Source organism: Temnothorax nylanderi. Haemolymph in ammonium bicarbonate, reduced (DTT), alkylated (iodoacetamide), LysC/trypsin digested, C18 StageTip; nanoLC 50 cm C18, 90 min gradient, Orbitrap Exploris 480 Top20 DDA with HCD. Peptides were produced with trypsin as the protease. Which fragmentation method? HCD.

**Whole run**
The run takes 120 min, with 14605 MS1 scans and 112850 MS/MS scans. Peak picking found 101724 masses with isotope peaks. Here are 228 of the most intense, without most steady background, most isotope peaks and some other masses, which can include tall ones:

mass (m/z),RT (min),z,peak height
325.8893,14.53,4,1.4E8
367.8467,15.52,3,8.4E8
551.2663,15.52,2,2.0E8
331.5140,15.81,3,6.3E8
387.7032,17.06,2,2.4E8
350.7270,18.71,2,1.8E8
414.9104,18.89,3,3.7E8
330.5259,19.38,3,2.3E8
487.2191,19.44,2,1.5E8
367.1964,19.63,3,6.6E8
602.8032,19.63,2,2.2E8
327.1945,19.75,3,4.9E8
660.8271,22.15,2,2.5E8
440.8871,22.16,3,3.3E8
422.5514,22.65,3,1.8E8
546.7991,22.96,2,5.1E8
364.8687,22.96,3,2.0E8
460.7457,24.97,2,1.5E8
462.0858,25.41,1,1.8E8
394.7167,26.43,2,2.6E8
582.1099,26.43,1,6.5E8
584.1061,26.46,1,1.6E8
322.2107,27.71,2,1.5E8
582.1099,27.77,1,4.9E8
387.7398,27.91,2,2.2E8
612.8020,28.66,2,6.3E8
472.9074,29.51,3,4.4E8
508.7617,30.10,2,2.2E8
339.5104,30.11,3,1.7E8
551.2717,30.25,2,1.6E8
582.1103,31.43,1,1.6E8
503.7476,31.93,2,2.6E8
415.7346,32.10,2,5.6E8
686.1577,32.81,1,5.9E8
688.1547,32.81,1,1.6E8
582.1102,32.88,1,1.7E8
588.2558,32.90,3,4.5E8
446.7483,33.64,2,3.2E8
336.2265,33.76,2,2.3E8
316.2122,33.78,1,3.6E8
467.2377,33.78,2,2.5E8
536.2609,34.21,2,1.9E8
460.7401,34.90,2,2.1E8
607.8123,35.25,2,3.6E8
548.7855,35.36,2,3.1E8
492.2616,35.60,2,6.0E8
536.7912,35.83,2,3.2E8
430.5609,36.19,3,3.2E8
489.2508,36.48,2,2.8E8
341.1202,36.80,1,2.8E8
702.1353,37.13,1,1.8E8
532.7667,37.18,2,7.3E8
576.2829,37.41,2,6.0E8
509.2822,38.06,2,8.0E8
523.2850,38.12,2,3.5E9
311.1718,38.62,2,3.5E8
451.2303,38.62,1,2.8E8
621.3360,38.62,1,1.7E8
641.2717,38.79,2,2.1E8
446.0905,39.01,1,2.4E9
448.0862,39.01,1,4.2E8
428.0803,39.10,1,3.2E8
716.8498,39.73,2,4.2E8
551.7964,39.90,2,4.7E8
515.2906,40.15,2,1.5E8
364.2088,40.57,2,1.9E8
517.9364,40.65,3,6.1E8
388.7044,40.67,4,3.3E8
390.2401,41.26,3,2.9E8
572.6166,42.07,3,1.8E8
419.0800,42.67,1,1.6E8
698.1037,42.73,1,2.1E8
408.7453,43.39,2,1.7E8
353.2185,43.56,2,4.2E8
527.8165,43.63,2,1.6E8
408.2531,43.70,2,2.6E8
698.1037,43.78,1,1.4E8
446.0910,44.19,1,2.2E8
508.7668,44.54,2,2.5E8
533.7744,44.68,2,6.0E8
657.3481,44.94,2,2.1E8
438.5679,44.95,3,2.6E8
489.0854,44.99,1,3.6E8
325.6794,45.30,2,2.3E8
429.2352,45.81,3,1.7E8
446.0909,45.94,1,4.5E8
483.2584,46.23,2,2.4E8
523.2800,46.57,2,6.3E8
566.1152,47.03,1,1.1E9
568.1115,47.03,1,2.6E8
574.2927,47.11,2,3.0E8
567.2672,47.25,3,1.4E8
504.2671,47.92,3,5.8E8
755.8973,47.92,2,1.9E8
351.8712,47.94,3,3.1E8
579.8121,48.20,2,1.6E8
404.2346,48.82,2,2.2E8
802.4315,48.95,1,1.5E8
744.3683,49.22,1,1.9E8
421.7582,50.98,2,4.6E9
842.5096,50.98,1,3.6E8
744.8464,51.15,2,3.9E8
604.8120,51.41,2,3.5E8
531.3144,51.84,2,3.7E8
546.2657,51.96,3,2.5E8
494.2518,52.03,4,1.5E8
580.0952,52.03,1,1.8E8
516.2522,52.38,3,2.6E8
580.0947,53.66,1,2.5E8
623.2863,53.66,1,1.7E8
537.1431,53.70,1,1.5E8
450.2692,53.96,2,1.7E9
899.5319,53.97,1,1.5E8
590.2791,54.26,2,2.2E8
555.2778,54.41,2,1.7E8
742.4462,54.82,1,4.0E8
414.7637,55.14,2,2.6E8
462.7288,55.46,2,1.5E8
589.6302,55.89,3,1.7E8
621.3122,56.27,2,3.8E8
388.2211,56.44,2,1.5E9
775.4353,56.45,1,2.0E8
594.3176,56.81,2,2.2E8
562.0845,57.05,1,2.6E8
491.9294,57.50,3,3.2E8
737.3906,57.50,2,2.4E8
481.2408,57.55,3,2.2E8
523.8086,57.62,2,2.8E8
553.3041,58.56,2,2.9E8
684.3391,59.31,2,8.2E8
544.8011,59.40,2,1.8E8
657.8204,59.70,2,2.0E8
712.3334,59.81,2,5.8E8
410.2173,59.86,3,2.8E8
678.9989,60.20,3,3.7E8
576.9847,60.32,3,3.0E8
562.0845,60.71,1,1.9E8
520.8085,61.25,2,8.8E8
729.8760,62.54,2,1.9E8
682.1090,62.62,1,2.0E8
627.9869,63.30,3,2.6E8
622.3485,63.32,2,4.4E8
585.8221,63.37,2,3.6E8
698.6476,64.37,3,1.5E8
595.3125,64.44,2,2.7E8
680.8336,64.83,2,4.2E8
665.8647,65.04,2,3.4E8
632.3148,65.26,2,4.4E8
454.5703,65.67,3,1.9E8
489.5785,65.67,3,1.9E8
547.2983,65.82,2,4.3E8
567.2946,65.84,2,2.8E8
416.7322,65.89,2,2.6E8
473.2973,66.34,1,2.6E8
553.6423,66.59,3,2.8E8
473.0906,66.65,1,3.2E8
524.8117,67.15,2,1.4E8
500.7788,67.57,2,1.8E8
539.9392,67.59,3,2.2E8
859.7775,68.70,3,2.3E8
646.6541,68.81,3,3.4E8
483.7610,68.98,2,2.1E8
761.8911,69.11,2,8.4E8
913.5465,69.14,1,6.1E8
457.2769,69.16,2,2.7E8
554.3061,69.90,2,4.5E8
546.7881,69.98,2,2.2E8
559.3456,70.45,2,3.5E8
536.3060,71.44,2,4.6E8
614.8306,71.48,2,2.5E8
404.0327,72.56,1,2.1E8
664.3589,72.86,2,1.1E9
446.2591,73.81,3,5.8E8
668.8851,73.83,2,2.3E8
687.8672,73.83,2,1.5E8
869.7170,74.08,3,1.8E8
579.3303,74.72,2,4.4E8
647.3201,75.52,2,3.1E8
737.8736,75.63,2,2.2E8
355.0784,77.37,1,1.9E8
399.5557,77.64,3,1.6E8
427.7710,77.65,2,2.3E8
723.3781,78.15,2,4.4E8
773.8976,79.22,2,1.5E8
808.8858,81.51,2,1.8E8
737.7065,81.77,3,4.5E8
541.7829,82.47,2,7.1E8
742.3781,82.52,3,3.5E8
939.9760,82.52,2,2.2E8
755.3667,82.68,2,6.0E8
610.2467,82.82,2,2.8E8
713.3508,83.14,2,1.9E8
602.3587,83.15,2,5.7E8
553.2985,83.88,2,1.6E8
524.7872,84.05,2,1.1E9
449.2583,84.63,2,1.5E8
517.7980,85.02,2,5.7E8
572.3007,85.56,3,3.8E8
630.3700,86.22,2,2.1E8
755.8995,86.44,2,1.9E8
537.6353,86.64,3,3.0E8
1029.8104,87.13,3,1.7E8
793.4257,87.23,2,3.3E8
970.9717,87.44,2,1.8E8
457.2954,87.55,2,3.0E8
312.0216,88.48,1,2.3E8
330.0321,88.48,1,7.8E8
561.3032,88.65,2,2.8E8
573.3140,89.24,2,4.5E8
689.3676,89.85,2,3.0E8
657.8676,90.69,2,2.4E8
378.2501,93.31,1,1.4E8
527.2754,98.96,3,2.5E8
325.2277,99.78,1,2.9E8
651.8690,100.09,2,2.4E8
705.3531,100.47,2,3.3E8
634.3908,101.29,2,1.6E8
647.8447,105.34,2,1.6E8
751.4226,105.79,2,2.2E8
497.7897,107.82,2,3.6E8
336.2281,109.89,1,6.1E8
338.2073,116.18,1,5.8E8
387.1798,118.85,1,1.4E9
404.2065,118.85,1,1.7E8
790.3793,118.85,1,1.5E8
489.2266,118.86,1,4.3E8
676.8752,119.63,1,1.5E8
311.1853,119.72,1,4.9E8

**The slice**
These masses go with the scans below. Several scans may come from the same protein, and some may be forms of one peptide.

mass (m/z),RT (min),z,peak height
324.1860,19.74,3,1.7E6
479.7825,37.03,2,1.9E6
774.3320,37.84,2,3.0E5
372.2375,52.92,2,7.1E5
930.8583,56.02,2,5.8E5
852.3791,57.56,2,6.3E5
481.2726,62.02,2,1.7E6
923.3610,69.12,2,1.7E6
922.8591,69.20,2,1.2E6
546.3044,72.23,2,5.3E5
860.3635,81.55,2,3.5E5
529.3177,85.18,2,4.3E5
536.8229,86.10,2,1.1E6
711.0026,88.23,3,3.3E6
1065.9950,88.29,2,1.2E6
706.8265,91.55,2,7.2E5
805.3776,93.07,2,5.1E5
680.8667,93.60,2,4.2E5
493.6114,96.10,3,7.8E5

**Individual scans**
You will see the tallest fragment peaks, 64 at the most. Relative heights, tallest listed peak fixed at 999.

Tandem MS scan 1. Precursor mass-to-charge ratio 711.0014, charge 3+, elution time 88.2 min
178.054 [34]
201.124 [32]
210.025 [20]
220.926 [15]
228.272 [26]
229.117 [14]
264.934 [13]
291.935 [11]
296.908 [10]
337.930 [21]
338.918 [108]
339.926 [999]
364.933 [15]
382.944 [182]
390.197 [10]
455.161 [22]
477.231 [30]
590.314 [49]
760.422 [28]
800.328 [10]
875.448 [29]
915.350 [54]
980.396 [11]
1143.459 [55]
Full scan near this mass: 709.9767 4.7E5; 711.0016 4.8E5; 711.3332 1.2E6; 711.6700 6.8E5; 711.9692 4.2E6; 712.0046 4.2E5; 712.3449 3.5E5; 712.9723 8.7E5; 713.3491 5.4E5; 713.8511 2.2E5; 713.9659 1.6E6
Ions assigned: 390.197 is y(3); 477.231 is y(4); 590.314 is y(5); 760.422 is y(7); 800.328 is b(6); 875.448 is y(8); 915.350 is b(7); 1143.459 is b(9)
What it could be:
1. YSDRYDDIDLN(deam)GILSNEK, 90%
Protein: Putative odorant-binding protein A10 (DBV15_12798, A0A4V3SBI9, Temnothorax longispinosus)

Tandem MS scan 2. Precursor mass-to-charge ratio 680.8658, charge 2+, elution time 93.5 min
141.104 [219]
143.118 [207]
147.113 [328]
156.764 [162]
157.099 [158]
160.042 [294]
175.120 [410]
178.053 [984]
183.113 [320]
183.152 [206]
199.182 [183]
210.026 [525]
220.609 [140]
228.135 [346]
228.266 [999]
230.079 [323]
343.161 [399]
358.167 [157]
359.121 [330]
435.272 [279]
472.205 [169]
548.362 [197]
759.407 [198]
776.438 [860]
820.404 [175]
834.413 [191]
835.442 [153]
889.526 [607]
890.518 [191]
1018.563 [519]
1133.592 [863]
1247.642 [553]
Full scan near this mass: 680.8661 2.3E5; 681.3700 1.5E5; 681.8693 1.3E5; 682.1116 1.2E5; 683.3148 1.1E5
Ions assigned: 175.120 is y(1); 228.135 is b(2); 230.079 is int. ND; 343.161 is b(3); 359.121 is int. NDE; 435.272 is y(3); 472.205 is b(4); 548.362 is y(4); 759.407 is y(6)-17; 776.438 is y(6); 889.526 is y(7); 1018.563 is y(8); 1133.592 is y(9); 1247.642 is y(10)
What it could be:
1. INDELNNLFLR, 99%
Protein: TOM1-like protein 2 isoform X1 (LOC112467640, A0A6J1RCV2, Temnothorax curvispinosus)

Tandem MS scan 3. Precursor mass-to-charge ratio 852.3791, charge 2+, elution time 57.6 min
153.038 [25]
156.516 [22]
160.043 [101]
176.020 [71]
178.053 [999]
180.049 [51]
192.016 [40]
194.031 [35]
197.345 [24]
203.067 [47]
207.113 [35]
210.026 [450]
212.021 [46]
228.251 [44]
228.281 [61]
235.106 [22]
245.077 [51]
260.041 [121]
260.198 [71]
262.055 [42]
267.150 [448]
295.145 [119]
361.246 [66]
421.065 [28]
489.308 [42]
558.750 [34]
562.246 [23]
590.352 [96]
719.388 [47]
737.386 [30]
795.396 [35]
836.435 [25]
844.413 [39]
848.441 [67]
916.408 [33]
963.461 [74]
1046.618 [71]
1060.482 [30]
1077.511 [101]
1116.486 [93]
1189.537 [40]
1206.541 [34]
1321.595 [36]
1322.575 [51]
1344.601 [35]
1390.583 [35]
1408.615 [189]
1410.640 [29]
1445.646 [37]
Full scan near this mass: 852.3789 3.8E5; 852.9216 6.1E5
Ions assigned: 260.198 is y(2); 267.150 is a(2); 295.145 is b(2); 361.246 is y(3); 489.308 is y(4); 590.352 is y(5); 719.388 is y(6); 848.441 is y(7); 963.461 is y(8); 1060.482 is y(9)-17; 1077.511 is y(9); 1189.537 is y(10)-17; 1206.541 is y(10); 1321.595 is y(11); 1390.583 is y(12)-18; 1408.615 is y(12)
What it could be:
1. FFSDENDEETQTLK as its M+1 isotope, 99%
Protein: 26S proteasome non-ATPase regulatory subunit 12 (DBV15_03915, A0A4S2KPH4, Temnothorax longispinosus)

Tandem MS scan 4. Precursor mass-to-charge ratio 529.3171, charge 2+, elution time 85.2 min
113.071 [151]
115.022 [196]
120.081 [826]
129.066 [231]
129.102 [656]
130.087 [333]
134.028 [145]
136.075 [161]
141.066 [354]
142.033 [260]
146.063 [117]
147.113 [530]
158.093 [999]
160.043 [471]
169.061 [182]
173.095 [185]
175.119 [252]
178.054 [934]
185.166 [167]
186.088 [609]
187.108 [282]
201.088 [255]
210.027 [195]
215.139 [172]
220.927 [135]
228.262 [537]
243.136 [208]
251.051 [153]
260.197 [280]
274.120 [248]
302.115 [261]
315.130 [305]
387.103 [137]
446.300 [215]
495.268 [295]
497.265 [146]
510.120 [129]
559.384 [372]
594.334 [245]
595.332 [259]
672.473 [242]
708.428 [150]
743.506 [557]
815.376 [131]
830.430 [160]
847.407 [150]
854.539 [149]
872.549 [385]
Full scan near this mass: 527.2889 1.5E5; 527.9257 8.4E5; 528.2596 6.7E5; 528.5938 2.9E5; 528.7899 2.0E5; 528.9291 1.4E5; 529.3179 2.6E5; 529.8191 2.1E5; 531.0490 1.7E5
Ions assigned: 129.102 is y(1)-18; 130.087 is y(1)-17; 147.113 is y(1); 158.093 is a(2); 169.061 is b(2)-17; 186.088 is b(2); 260.197 is y(2); 315.130 is b(3); 446.300 is y(4); 559.384 is y(5); 594.334 is b(6)-18; 672.473 is y(6); 743.506 is y(7); 854.539 is y(8)-18; 872.549 is y(8)
What it could be:
1. NAEALISVLK, 99%
Protein: Actin-related protein 2/3 complex subunit 5 (LOC112456711, A0A6J1Q2M8, Temnothorax curvispinosus)

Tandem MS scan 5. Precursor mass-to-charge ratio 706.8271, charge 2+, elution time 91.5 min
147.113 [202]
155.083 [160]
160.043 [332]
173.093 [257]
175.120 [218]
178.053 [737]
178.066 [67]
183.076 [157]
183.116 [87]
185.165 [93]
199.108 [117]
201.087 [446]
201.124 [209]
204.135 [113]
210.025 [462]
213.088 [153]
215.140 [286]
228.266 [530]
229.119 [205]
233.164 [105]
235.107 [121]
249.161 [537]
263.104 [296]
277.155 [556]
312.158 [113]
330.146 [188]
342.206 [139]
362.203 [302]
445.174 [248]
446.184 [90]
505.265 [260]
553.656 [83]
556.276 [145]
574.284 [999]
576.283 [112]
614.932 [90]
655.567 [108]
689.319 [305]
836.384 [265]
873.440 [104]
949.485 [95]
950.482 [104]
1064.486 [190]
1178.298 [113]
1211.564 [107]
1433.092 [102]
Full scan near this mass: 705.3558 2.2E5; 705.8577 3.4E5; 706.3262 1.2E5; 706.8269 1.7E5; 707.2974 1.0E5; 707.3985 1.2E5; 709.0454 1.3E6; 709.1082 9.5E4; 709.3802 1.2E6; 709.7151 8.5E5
Ions assigned: 147.113 is y(1); 173.093 is a(2); 183.076 is b(2)-18; 201.087 is b(2); 204.135 is y(2); 330.146 is b(3)-18; 362.203 is y(4); 445.174 is b(4)-18; 556.276 is y(6)-18; 574.284 is y(6); 689.319 is y(7); 836.384 is y(8); 1064.486 is y(10); 1211.564 is y(11)
What it could be:
1. EAFDLFDPDGTGK as its M+1 isotope, 99%
Protein: alpha-1,2-Mannosidase (DBV15_00272, A0A4V3SBT0, Temnothorax longispinosus)

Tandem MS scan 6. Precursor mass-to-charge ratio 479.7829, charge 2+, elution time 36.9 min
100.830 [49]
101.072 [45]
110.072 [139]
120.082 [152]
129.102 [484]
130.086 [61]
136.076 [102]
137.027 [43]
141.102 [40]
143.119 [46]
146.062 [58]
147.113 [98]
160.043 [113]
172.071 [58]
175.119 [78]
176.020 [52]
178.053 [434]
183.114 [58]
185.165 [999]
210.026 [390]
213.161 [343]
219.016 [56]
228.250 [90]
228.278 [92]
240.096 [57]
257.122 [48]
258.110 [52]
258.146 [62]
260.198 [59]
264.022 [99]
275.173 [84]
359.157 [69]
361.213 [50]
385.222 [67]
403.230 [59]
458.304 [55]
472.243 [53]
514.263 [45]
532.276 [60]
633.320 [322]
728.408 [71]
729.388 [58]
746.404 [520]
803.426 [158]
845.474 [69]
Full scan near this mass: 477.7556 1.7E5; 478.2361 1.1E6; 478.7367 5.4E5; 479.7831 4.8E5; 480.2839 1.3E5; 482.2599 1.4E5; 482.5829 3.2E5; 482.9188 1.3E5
Ions assigned: 101.072 is immonium Q; 129.102 is y(1)-18; 130.086 is y(1)-17; 147.113 is y(1); 185.165 is a(2); 213.161 is b(2); 240.096 is int. EQ-18; 257.122 is int. QQ; 258.110 is int. EQ; 258.146 is y(2)-17; 275.173 is y(2); 359.157 is int. TEQ; 385.222 is y(3)-18; 403.230 is y(3); 472.243 is int. LTEQ; 514.263 is y(4)-18; 532.276 is y(4); 633.320 is y(5); 746.404 is y(6); 845.474 is y(7)
What it could be:
1. LVLTEQQK, 99%
Protein: alpha-1,2-Mannosidase (DBV15_00272, A0A4V3SBT0, Temnothorax longispinosus)

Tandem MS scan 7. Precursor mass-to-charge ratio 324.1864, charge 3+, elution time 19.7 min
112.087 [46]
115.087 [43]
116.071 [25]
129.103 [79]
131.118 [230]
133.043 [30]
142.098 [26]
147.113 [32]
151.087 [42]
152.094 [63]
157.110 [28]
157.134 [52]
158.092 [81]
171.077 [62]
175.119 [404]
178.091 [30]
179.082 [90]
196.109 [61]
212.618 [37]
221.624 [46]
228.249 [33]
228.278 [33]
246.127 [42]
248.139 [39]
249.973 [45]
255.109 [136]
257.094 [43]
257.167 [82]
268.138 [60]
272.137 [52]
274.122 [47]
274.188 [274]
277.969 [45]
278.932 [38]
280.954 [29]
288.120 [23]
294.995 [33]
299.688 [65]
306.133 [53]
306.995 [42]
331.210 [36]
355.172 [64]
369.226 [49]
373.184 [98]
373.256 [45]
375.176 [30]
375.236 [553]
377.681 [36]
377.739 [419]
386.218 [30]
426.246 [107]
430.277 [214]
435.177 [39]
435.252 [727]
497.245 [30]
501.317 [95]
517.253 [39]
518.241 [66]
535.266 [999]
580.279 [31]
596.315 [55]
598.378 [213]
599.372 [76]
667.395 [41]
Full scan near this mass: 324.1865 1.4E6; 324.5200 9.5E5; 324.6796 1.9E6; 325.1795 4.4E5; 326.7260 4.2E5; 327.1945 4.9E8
Ions assigned: 112.087 is immonium R-17; 157.110 is y(1)-18; 158.092 is y(1)-17; 175.119 is y(1); 178.091 is b(3)-18(2+); 272.137 is int. DR; 274.188 is y(2); 299.688 is y(6)(2+); 355.172 is b(3)-18; 369.226 is y(7)-17(2+); 373.184 is b(3); 373.256 is y(3); 377.739 is y(7)(2+); 426.246 is y(8)-18(2+); 430.277 is y(4); 435.252 is y(8)(2+); 501.317 is y(5); 580.279 is b(6)-18
What it could be:
1. TDRPAGVVR, 99%
Protein: 26S proteasome non-ATPase regulatory subunit 12 (DBV15_03915, A0A4S2KPH4, Temnothorax longispinosus)

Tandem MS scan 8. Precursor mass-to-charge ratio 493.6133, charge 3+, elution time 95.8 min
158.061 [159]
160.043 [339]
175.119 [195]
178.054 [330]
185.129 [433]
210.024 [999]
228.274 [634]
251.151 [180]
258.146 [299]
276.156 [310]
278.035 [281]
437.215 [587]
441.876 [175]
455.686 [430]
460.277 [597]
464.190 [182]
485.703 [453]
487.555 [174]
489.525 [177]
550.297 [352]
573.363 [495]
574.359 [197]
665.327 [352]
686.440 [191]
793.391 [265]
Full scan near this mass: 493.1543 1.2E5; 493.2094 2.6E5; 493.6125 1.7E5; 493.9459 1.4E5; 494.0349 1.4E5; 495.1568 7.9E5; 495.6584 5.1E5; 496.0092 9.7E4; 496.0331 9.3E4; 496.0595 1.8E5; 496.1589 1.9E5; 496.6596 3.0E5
Ions assigned: 185.129 is int. AL; 251.151 is b(2); 258.146 is y(2)-18; 276.156 is y(2); 437.215 is b(4); 460.277 is y(4); 550.297 is b(5); 573.363 is y(5); 665.327 is b(6); 686.440 is y(6); 793.391 is b(7)
What it could be:
1. LHDALDQLLALEK, 99%
Protein: 26S proteasome non-ATPase regulatory subunit 12 (DBV15_03915, A0A4S2KPH4, Temnothorax longispinosus)

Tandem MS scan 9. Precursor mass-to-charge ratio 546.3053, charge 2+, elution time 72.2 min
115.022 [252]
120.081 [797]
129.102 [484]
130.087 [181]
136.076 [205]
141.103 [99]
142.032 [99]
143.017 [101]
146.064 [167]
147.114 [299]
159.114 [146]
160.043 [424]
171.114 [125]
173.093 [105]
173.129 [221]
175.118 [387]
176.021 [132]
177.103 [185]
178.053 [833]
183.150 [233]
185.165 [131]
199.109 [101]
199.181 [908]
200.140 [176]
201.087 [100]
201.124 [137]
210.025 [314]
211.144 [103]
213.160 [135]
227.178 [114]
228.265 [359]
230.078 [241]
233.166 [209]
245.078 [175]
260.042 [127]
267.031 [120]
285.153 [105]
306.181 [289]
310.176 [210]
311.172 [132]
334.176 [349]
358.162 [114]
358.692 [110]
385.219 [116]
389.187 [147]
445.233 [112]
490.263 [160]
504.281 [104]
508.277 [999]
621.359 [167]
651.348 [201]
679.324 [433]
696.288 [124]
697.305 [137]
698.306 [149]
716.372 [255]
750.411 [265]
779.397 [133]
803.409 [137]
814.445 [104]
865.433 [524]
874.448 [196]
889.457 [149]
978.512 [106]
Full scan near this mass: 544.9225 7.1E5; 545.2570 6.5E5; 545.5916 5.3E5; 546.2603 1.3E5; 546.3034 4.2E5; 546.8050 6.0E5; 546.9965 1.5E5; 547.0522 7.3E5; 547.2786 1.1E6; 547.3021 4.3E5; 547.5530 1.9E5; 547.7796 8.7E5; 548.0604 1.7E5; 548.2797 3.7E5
Ions assigned: 129.102 is y(1)-18; 130.087 is y(1)-17; 136.076 is immonium Y; 147.114 is y(1); 199.181 is a(2); 227.178 is b(2); 310.176 is y(2); 358.162 is int. LDE; 490.263 is y(4)-18; 508.277 is y(4); 621.359 is y(5); 750.411 is y(6); 865.433 is y(7); 978.512 is y(8)
What it could be:
1. LLDEIPTYK, 99%
Protein: 26S proteasome non-ATPase regulatory subunit 12 (DBV15_03915, A0A4S2KPH4, Temnothorax longispinosus)
Probably mixed in: IFKDPNVNAVIVASPAYTHK (4+, m/z 546.80): 385.219 is y(3); 504.281 is b(4); 716.372 is y(6); 803.409 is y(7); 814.445 is b(7); 874.448 is y(8)

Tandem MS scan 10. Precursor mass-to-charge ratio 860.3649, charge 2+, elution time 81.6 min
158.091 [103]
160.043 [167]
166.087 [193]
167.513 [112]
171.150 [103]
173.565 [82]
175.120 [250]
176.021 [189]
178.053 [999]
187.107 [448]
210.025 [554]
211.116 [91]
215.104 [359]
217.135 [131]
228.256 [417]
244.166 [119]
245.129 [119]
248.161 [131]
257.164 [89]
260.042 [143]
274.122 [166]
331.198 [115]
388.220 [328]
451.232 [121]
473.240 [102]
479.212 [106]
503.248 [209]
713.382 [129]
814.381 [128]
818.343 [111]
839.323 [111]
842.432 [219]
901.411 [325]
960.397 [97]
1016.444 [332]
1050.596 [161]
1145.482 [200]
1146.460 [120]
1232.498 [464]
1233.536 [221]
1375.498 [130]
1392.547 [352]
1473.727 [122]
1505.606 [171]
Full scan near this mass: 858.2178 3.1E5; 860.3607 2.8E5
Ions assigned: 158.091 is y(1)-17; 175.120 is y(1); 187.107 is a(2); 215.104 is b(2); 451.232 is y(3); 814.381 is y(6); 901.411 is y(7); 1016.444 is y(8); 1145.482 is y(9); 1232.498 is y(10); 1392.547 is y(11)
What it could be:
1. DVIC(cam)SEDSTFDEFR, 99%
Protein: Speckle-type POZ protein B-like (LOC112456819, A0A6J1Q331, Temnothorax curvispinosus)

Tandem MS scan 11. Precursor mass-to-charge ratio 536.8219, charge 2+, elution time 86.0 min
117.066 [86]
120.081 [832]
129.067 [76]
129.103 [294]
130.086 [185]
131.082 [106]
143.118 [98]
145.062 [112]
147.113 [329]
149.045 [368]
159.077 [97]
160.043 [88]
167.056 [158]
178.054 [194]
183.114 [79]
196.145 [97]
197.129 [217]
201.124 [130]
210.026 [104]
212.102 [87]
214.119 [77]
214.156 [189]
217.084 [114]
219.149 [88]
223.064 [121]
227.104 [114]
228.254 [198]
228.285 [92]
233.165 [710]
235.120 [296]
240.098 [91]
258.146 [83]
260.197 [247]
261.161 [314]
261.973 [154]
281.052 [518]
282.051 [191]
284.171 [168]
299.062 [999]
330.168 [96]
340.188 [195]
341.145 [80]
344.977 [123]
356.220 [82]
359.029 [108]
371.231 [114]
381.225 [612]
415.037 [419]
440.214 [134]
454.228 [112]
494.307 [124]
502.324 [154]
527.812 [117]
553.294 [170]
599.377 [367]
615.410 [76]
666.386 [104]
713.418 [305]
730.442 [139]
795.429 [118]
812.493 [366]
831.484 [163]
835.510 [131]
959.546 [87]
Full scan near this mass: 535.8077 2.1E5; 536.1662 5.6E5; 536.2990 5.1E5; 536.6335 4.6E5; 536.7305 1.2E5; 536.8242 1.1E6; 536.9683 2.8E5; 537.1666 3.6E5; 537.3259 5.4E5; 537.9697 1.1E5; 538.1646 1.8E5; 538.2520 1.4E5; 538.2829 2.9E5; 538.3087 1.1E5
Ions assigned: 120.081 is immonium F; 129.103 is y(1)-18; 130.086 is y(1)-17; 147.113 is y(1); 233.165 is a(2); 260.197 is y(2); 261.161 is b(2); 340.188 is int. PEL; 341.145 is int. NPE; 356.220 is int. ELI; 440.214 is int. VNPE; 454.228 is int. NPEL; 502.324 is y(4); 599.377 is y(5); 713.418 is y(6); 812.493 is y(7); 959.546 is y(8)
What it could be:
1. LFVNPELIK, 90%
Protein: 26S proteasome non-ATPase regulatory subunit 12 (DBV15_03915, A0A4S2KPH4, Temnothorax longispinosus)

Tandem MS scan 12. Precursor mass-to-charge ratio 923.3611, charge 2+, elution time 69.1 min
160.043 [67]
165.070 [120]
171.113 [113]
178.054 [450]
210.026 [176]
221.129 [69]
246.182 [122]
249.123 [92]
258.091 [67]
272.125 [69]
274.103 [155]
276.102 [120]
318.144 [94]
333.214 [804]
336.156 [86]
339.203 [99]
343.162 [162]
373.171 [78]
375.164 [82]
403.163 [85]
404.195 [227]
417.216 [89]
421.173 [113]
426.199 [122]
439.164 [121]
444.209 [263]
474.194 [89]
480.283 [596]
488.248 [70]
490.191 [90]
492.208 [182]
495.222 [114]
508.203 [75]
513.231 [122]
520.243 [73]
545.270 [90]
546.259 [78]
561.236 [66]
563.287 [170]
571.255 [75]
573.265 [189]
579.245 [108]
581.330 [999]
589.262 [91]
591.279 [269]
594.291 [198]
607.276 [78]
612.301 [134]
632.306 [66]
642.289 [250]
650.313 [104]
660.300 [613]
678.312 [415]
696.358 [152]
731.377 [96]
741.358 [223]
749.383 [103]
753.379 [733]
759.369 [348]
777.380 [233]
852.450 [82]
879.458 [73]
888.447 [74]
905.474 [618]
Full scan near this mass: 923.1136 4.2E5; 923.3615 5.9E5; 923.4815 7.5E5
Ions assigned: none
What it could be: no peptide assigned

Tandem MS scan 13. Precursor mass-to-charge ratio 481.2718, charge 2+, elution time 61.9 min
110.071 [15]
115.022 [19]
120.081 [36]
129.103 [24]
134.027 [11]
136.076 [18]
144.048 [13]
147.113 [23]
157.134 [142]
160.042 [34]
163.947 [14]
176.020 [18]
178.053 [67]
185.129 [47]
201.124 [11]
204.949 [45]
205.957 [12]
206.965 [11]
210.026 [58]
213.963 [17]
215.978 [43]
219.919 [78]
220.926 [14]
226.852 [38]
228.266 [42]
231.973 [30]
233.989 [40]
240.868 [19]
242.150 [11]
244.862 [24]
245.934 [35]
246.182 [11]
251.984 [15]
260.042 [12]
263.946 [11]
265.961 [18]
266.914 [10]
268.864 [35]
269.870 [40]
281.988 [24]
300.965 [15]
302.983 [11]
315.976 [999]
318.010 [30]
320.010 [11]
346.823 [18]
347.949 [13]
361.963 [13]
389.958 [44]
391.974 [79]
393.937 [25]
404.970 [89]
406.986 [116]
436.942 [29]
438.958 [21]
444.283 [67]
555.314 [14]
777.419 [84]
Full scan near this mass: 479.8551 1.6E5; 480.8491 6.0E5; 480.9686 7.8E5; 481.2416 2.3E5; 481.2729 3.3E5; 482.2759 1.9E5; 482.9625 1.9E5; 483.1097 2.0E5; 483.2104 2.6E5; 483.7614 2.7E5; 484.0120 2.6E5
Ions assigned: 120.081 is immonium F; 129.103 is y(1)-18; 147.113 is y(1); 157.134 is a(2); 185.129 is b(2); 242.150 is b(3); 246.182 is y(2); 444.283 is y(4); 555.314 is y(5)-18; 777.419 is y(7)
What it could be:
1. ALGFEPTVK, 98%
Protein: alpha-1,2-Mannosidase (DBV15_00272, A0A4V3SBT0, Temnothorax longispinosus)

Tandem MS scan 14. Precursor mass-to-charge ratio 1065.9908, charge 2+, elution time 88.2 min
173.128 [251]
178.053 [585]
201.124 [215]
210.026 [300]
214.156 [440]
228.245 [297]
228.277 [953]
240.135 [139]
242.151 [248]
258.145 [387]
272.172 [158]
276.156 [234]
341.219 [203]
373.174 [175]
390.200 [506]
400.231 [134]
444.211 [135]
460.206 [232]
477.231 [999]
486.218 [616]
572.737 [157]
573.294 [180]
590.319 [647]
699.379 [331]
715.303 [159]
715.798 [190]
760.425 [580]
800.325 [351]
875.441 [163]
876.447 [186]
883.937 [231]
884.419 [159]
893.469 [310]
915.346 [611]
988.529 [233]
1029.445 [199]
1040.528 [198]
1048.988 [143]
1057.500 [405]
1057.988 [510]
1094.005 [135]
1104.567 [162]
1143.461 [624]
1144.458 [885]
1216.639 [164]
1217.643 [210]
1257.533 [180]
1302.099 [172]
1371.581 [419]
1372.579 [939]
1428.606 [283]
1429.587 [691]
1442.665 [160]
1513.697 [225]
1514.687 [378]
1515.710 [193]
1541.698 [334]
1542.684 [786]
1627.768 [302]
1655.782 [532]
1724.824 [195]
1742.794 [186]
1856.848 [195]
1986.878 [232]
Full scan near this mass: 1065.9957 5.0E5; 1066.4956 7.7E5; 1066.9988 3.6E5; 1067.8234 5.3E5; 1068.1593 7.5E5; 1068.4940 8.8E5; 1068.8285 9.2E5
Same neutral mass as scan 1, at another charge and at about the same time. The peaks in common include that scan's b(6), b(7), b(9), y(3), y(4), y(5), y(7) and y(8).
Ions assigned: 258.145 is y(2)-18; 276.156 is y(2); 373.174 is y(3)-17; 390.200 is y(3); 444.211 is int. LSNE; 460.206 is y(4)-17; 477.231 is y(4); 573.294 is y(5)-17; 590.319 is y(5); 760.425 is y(7); 800.325 is b(6); 875.441 is y(8); 915.346 is b(7); 988.529 is y(9); 1057.500 is p-17(2+); 1143.461 is b(9); 1144.458 is b(9) M+1; 1216.639 is y(11); 1217.643 is y(11) M+1; 1371.581 is b(11); 1428.606 is b(12); 1541.698 is b(13)
What it could be:
1. YSDRYDDIDLN(deam)GILSNEK, 90%
Protein: Putative odorant-binding protein A10 (DBV15_12798, A0A4V3SBI9, Temnothorax longispinosus)

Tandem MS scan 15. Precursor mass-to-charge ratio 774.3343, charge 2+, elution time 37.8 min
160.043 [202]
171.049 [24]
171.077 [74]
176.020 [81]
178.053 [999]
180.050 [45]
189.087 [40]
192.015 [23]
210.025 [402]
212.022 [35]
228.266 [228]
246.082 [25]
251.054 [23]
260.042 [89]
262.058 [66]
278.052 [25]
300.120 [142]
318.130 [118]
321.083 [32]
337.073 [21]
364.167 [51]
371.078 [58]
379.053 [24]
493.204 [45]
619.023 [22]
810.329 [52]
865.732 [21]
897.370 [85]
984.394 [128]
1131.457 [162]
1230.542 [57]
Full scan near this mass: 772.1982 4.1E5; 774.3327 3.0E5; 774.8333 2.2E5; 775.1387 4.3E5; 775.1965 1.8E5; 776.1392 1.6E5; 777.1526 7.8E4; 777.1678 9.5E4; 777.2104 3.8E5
Ions assigned: 171.077 is b(2)-18; 189.087 is b(2); 300.120 is b(3)-18; 318.130 is b(3); 364.167 is y(3); 493.204 is y(4); 810.329 is y(7); 897.370 is y(8); 984.394 is y(9); 1131.457 is y(10); 1230.542 is y(11)
What it could be:
1. STEVFSSSTEEGC(cam)K, 99%
Protein: 26S proteasome non-ATPase regulatory subunit 12 (DBV15_03915, A0A4S2KPH4, Temnothorax longispinosus)

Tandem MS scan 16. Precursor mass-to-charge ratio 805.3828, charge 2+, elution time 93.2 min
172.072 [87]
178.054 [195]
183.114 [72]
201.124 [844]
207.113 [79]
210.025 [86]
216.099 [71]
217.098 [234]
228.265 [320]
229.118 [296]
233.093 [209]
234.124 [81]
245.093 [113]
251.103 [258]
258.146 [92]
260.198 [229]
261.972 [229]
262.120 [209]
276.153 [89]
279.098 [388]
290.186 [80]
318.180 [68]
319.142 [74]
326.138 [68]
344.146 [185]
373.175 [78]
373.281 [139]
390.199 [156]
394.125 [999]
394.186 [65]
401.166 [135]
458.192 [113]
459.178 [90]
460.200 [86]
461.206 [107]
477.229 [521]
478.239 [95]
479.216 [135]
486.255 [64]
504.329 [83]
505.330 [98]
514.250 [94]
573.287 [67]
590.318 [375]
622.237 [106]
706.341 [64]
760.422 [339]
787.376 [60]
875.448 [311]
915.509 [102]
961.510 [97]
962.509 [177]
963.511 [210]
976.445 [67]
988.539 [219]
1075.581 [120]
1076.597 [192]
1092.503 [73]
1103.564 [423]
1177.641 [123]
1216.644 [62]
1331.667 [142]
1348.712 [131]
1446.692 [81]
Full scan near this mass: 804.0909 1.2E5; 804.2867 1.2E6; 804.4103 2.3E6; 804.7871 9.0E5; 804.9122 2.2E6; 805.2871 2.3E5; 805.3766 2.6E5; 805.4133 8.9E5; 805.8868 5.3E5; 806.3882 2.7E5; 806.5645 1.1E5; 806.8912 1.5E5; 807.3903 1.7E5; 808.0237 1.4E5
Against scan 14, this peptide measures about 521.22 Da lighter. Shared peaks include scan 14's y(2), y(3), y(4), y(5), y(7), y(8), y(9) and y(11). Moved by the same mass: that scan's b(7) to 394.125 (b(3) here), b(9) to 622.237 (b(5) here).
Ions assigned: 183.114 is int. LS-18; 201.124 is int. LS; 229.118 is int. DI; 251.103 is a(2); 258.146 is y(2)-18; 276.153 is y(2); 279.098 is b(2); 344.146 is int. DDI; 373.175 is y(3)-17; 390.199 is y(3); 394.125 is b(3); 401.166 is int. DLN(deam)G; 460.200 is y(4)-17; 477.229 is y(4); 486.255 is y(9)-17(2+); 573.287 is y(5)-17; 590.318 is y(5); 622.237 is b(5); 760.422 is y(7); 875.448 is y(8); 988.539 is y(9); 1103.564 is y(10); 1216.644 is y(11); 1331.667 is y(12); 1446.692 is y(13)
What it could be:
1. YDDIDLN(deam)GILSNEK, 99%
Protein: Putative odorant-binding protein A10 (DBV15_12798, A0A4V3SBI9, Temnothorax longispinosus)

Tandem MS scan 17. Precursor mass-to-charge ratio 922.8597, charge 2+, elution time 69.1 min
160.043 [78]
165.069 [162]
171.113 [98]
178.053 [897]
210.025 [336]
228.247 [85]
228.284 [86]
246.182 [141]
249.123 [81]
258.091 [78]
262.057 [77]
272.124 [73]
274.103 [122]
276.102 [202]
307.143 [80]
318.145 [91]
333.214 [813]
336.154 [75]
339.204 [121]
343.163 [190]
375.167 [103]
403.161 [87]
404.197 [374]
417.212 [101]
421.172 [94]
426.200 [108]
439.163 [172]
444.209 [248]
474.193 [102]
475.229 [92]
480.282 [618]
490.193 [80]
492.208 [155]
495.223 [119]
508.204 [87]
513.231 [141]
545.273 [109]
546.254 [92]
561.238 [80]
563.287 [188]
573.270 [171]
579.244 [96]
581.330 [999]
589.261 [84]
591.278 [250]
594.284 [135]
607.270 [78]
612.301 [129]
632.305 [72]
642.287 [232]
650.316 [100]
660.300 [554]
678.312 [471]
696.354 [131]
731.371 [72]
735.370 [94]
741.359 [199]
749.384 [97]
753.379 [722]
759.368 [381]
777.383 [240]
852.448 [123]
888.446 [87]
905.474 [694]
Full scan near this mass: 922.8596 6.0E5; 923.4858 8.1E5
Ions assigned: 258.091 is b(2)-18; 276.102 is b(2); 307.143 is y(2); 375.167 is b(3)-64; 403.161 is y(7)-17(2+); 404.197 is y(3); 439.163 is b(3); 475.229 is y(4)
What it could be:
1. M(ox)QYYNC(cam)FMDTAPC(cam)K, 90%
Protein: Putative odorant-binding protein A10 (DBV15_12798, A0A4V3SBI9, Temnothorax longispinosus)

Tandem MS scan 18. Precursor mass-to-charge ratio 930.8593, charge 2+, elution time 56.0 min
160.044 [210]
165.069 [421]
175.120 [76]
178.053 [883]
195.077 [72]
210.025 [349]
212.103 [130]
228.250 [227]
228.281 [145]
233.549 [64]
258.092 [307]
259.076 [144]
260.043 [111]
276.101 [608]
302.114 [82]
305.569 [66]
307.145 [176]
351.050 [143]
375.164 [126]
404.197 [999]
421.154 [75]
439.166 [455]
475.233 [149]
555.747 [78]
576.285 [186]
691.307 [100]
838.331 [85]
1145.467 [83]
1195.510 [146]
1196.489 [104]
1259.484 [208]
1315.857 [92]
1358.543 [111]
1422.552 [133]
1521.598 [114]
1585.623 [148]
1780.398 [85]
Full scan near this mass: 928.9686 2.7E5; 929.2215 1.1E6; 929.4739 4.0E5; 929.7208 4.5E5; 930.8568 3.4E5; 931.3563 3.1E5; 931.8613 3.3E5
Relative to scan 17, the neutral mass is about 16.00 Da heavier. Shared peaks include that scan's b(2), b(3), y(2), y(3) and y(4).
Ions assigned: 212.103 is b(2)-64; 258.092 is b(2)-18; 259.076 is b(2)-17; 276.101 is b(2); 307.145 is y(2); 375.164 is b(3)-64; 404.197 is y(3); 421.154 is b(3)-18; 439.166 is b(3); 475.233 is y(4); 576.285 is y(5); 691.307 is y(6); 838.331 is y(7); 1259.484 is y(10); 1422.552 is y(11); 1585.623 is y(12)
What it could be:
1. M(ox)QYYNC(cam)FM(ox)DTAPC(cam)K, 99%
Protein: Putative odorant-binding protein A10 (DBV15_12798, A0A4V3SBI9, Temnothorax longispinosus)

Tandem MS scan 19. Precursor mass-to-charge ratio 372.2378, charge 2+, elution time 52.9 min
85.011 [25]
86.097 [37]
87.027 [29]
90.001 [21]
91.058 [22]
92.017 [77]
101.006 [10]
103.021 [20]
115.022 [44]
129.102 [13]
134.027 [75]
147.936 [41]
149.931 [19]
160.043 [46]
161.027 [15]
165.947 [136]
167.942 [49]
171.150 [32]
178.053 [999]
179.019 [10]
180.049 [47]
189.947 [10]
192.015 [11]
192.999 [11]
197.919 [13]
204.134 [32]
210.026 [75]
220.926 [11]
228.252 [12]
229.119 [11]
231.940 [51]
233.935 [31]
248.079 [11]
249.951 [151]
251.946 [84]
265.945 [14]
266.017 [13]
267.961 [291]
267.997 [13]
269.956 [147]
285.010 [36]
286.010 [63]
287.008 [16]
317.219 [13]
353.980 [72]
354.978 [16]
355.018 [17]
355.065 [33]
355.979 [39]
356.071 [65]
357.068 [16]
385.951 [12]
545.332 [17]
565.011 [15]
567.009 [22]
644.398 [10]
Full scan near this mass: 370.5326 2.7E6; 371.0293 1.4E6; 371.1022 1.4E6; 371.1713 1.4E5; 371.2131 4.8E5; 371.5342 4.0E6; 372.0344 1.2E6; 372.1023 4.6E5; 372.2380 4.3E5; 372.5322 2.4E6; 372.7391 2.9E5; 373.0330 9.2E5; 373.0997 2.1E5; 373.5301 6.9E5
Ions assigned: 86.097 is immonium L/I; 129.102 is y(1)-18; 171.150 is a(2); 204.134 is y(2); 317.219 is y(3); 545.332 is y(5); 644.398 is y(6)
What it could be:
1. VVDLIGK, 80%
2. anything else, 20%
Protein: TOM1-like protein 2 isoform X1 (LOC112467640, A0A6J1RCV2, Temnothorax curvispinosus), if the peptide is right

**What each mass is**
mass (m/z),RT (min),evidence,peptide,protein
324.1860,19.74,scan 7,TDRPAGVVR,26S proteasome non-ATPase regulatory subunit 12 (A0A4S2KPH4)
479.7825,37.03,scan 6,LVLTEQQK,"alpha-1,2-Mannosidase (A0A4V3SBT0)"
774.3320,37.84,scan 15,STEVFSSSTEEGC(cam)K,26S proteasome non-ATPase regulatory subunit 12 (A0A4S2KPH4)
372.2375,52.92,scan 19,VVDLIGK (uncertain),"TOM1-like protein 2 isoform X1 (A0A6J1RCV2), if the peptide is right"
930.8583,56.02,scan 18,M(ox)QYYNC(cam)FM(ox)DTAPC(cam)K,Putative odorant-binding protein A10 (A0A4V3SBI9)
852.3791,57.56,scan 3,FFSDENDEETQTLK as its M+1 isotope,26S proteasome non-ATPase regulatory subunit 12 (A0A4S2KPH4)
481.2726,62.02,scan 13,ALGFEPTVK,"alpha-1,2-Mannosidase (A0A4V3SBT0)"
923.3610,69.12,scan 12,unknown,-
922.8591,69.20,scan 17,M(ox)QYYNC(cam)FMDTAPC(cam)K,Putative odorant-binding protein A10 (A0A4V3SBI9)
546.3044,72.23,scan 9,LLDEIPTYK,26S proteasome non-ATPase regulatory subunit 12 (A0A4S2KPH4)
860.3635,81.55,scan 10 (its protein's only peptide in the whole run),DVIC(cam)SEDSTFDEFR,Speckle-type POZ protein B-like (A0A6J1Q331) (rests on one peptide)
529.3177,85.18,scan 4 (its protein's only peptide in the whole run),NAEALISVLK,Actin-related protein 2/3 complex subunit 5 (A0A6J1Q2M8) (rests on one peptide)
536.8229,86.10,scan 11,LFVNPELIK,26S proteasome non-ATPase regulatory subunit 12 (A0A4S2KPH4)
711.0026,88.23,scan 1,YSDRYDDIDLN(deam)GILSNEK,Putative odorant-binding protein A10 (A0A4V3SBI9)
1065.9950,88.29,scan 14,YSDRYDDIDLN(deam)GILSNEK,Putative odorant-binding protein A10 (A0A4V3SBI9)
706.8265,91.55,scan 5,EAFDLFDPDGTGK as its M+1 isotope,"alpha-1,2-Mannosidase (A0A4V3SBT0)"
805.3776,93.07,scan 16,YDDIDLN(deam)GILSNEK,Putative odorant-binding protein A10 (A0A4V3SBI9)
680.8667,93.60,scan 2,INDELNNLFLR,TOM1-like protein 2 isoform X1 (A0A6J1RCV2)
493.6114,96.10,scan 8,LHDALDQLLALEK,26S proteasome non-ATPase regulatory subunit 12 (A0A4S2KPH4)

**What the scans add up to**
- Scans 1, 14, 16, 17 and 18: 3 peptides of Putative odorant-binding protein A10 (DBV15_12798, A0A4V3SBI9, Temnothorax longispinosus). These scans cover residues 24-41 and 44-57 of its 118 residues.
- Scans 3, 7, 8, 9, 11 and 15: 6 peptides of 26S proteasome non-ATPase regulatory subunit 12 (DBV15_03915, A0A4S2KPH4, Temnothorax longispinosus). These scans cover residues 39-51, 205-218, 290-298, 303-311, 325-338 and 384-392 of its 435 residues.
- Scans 5, 6 and 13: 3 peptides of alpha-1,2-Mannosidase (DBV15_00272, A0A4V3SBT0, Temnothorax longispinosus). These scans cover residues 2660-2667, 2672-2684 and 2696-2704 of its 3405 residues.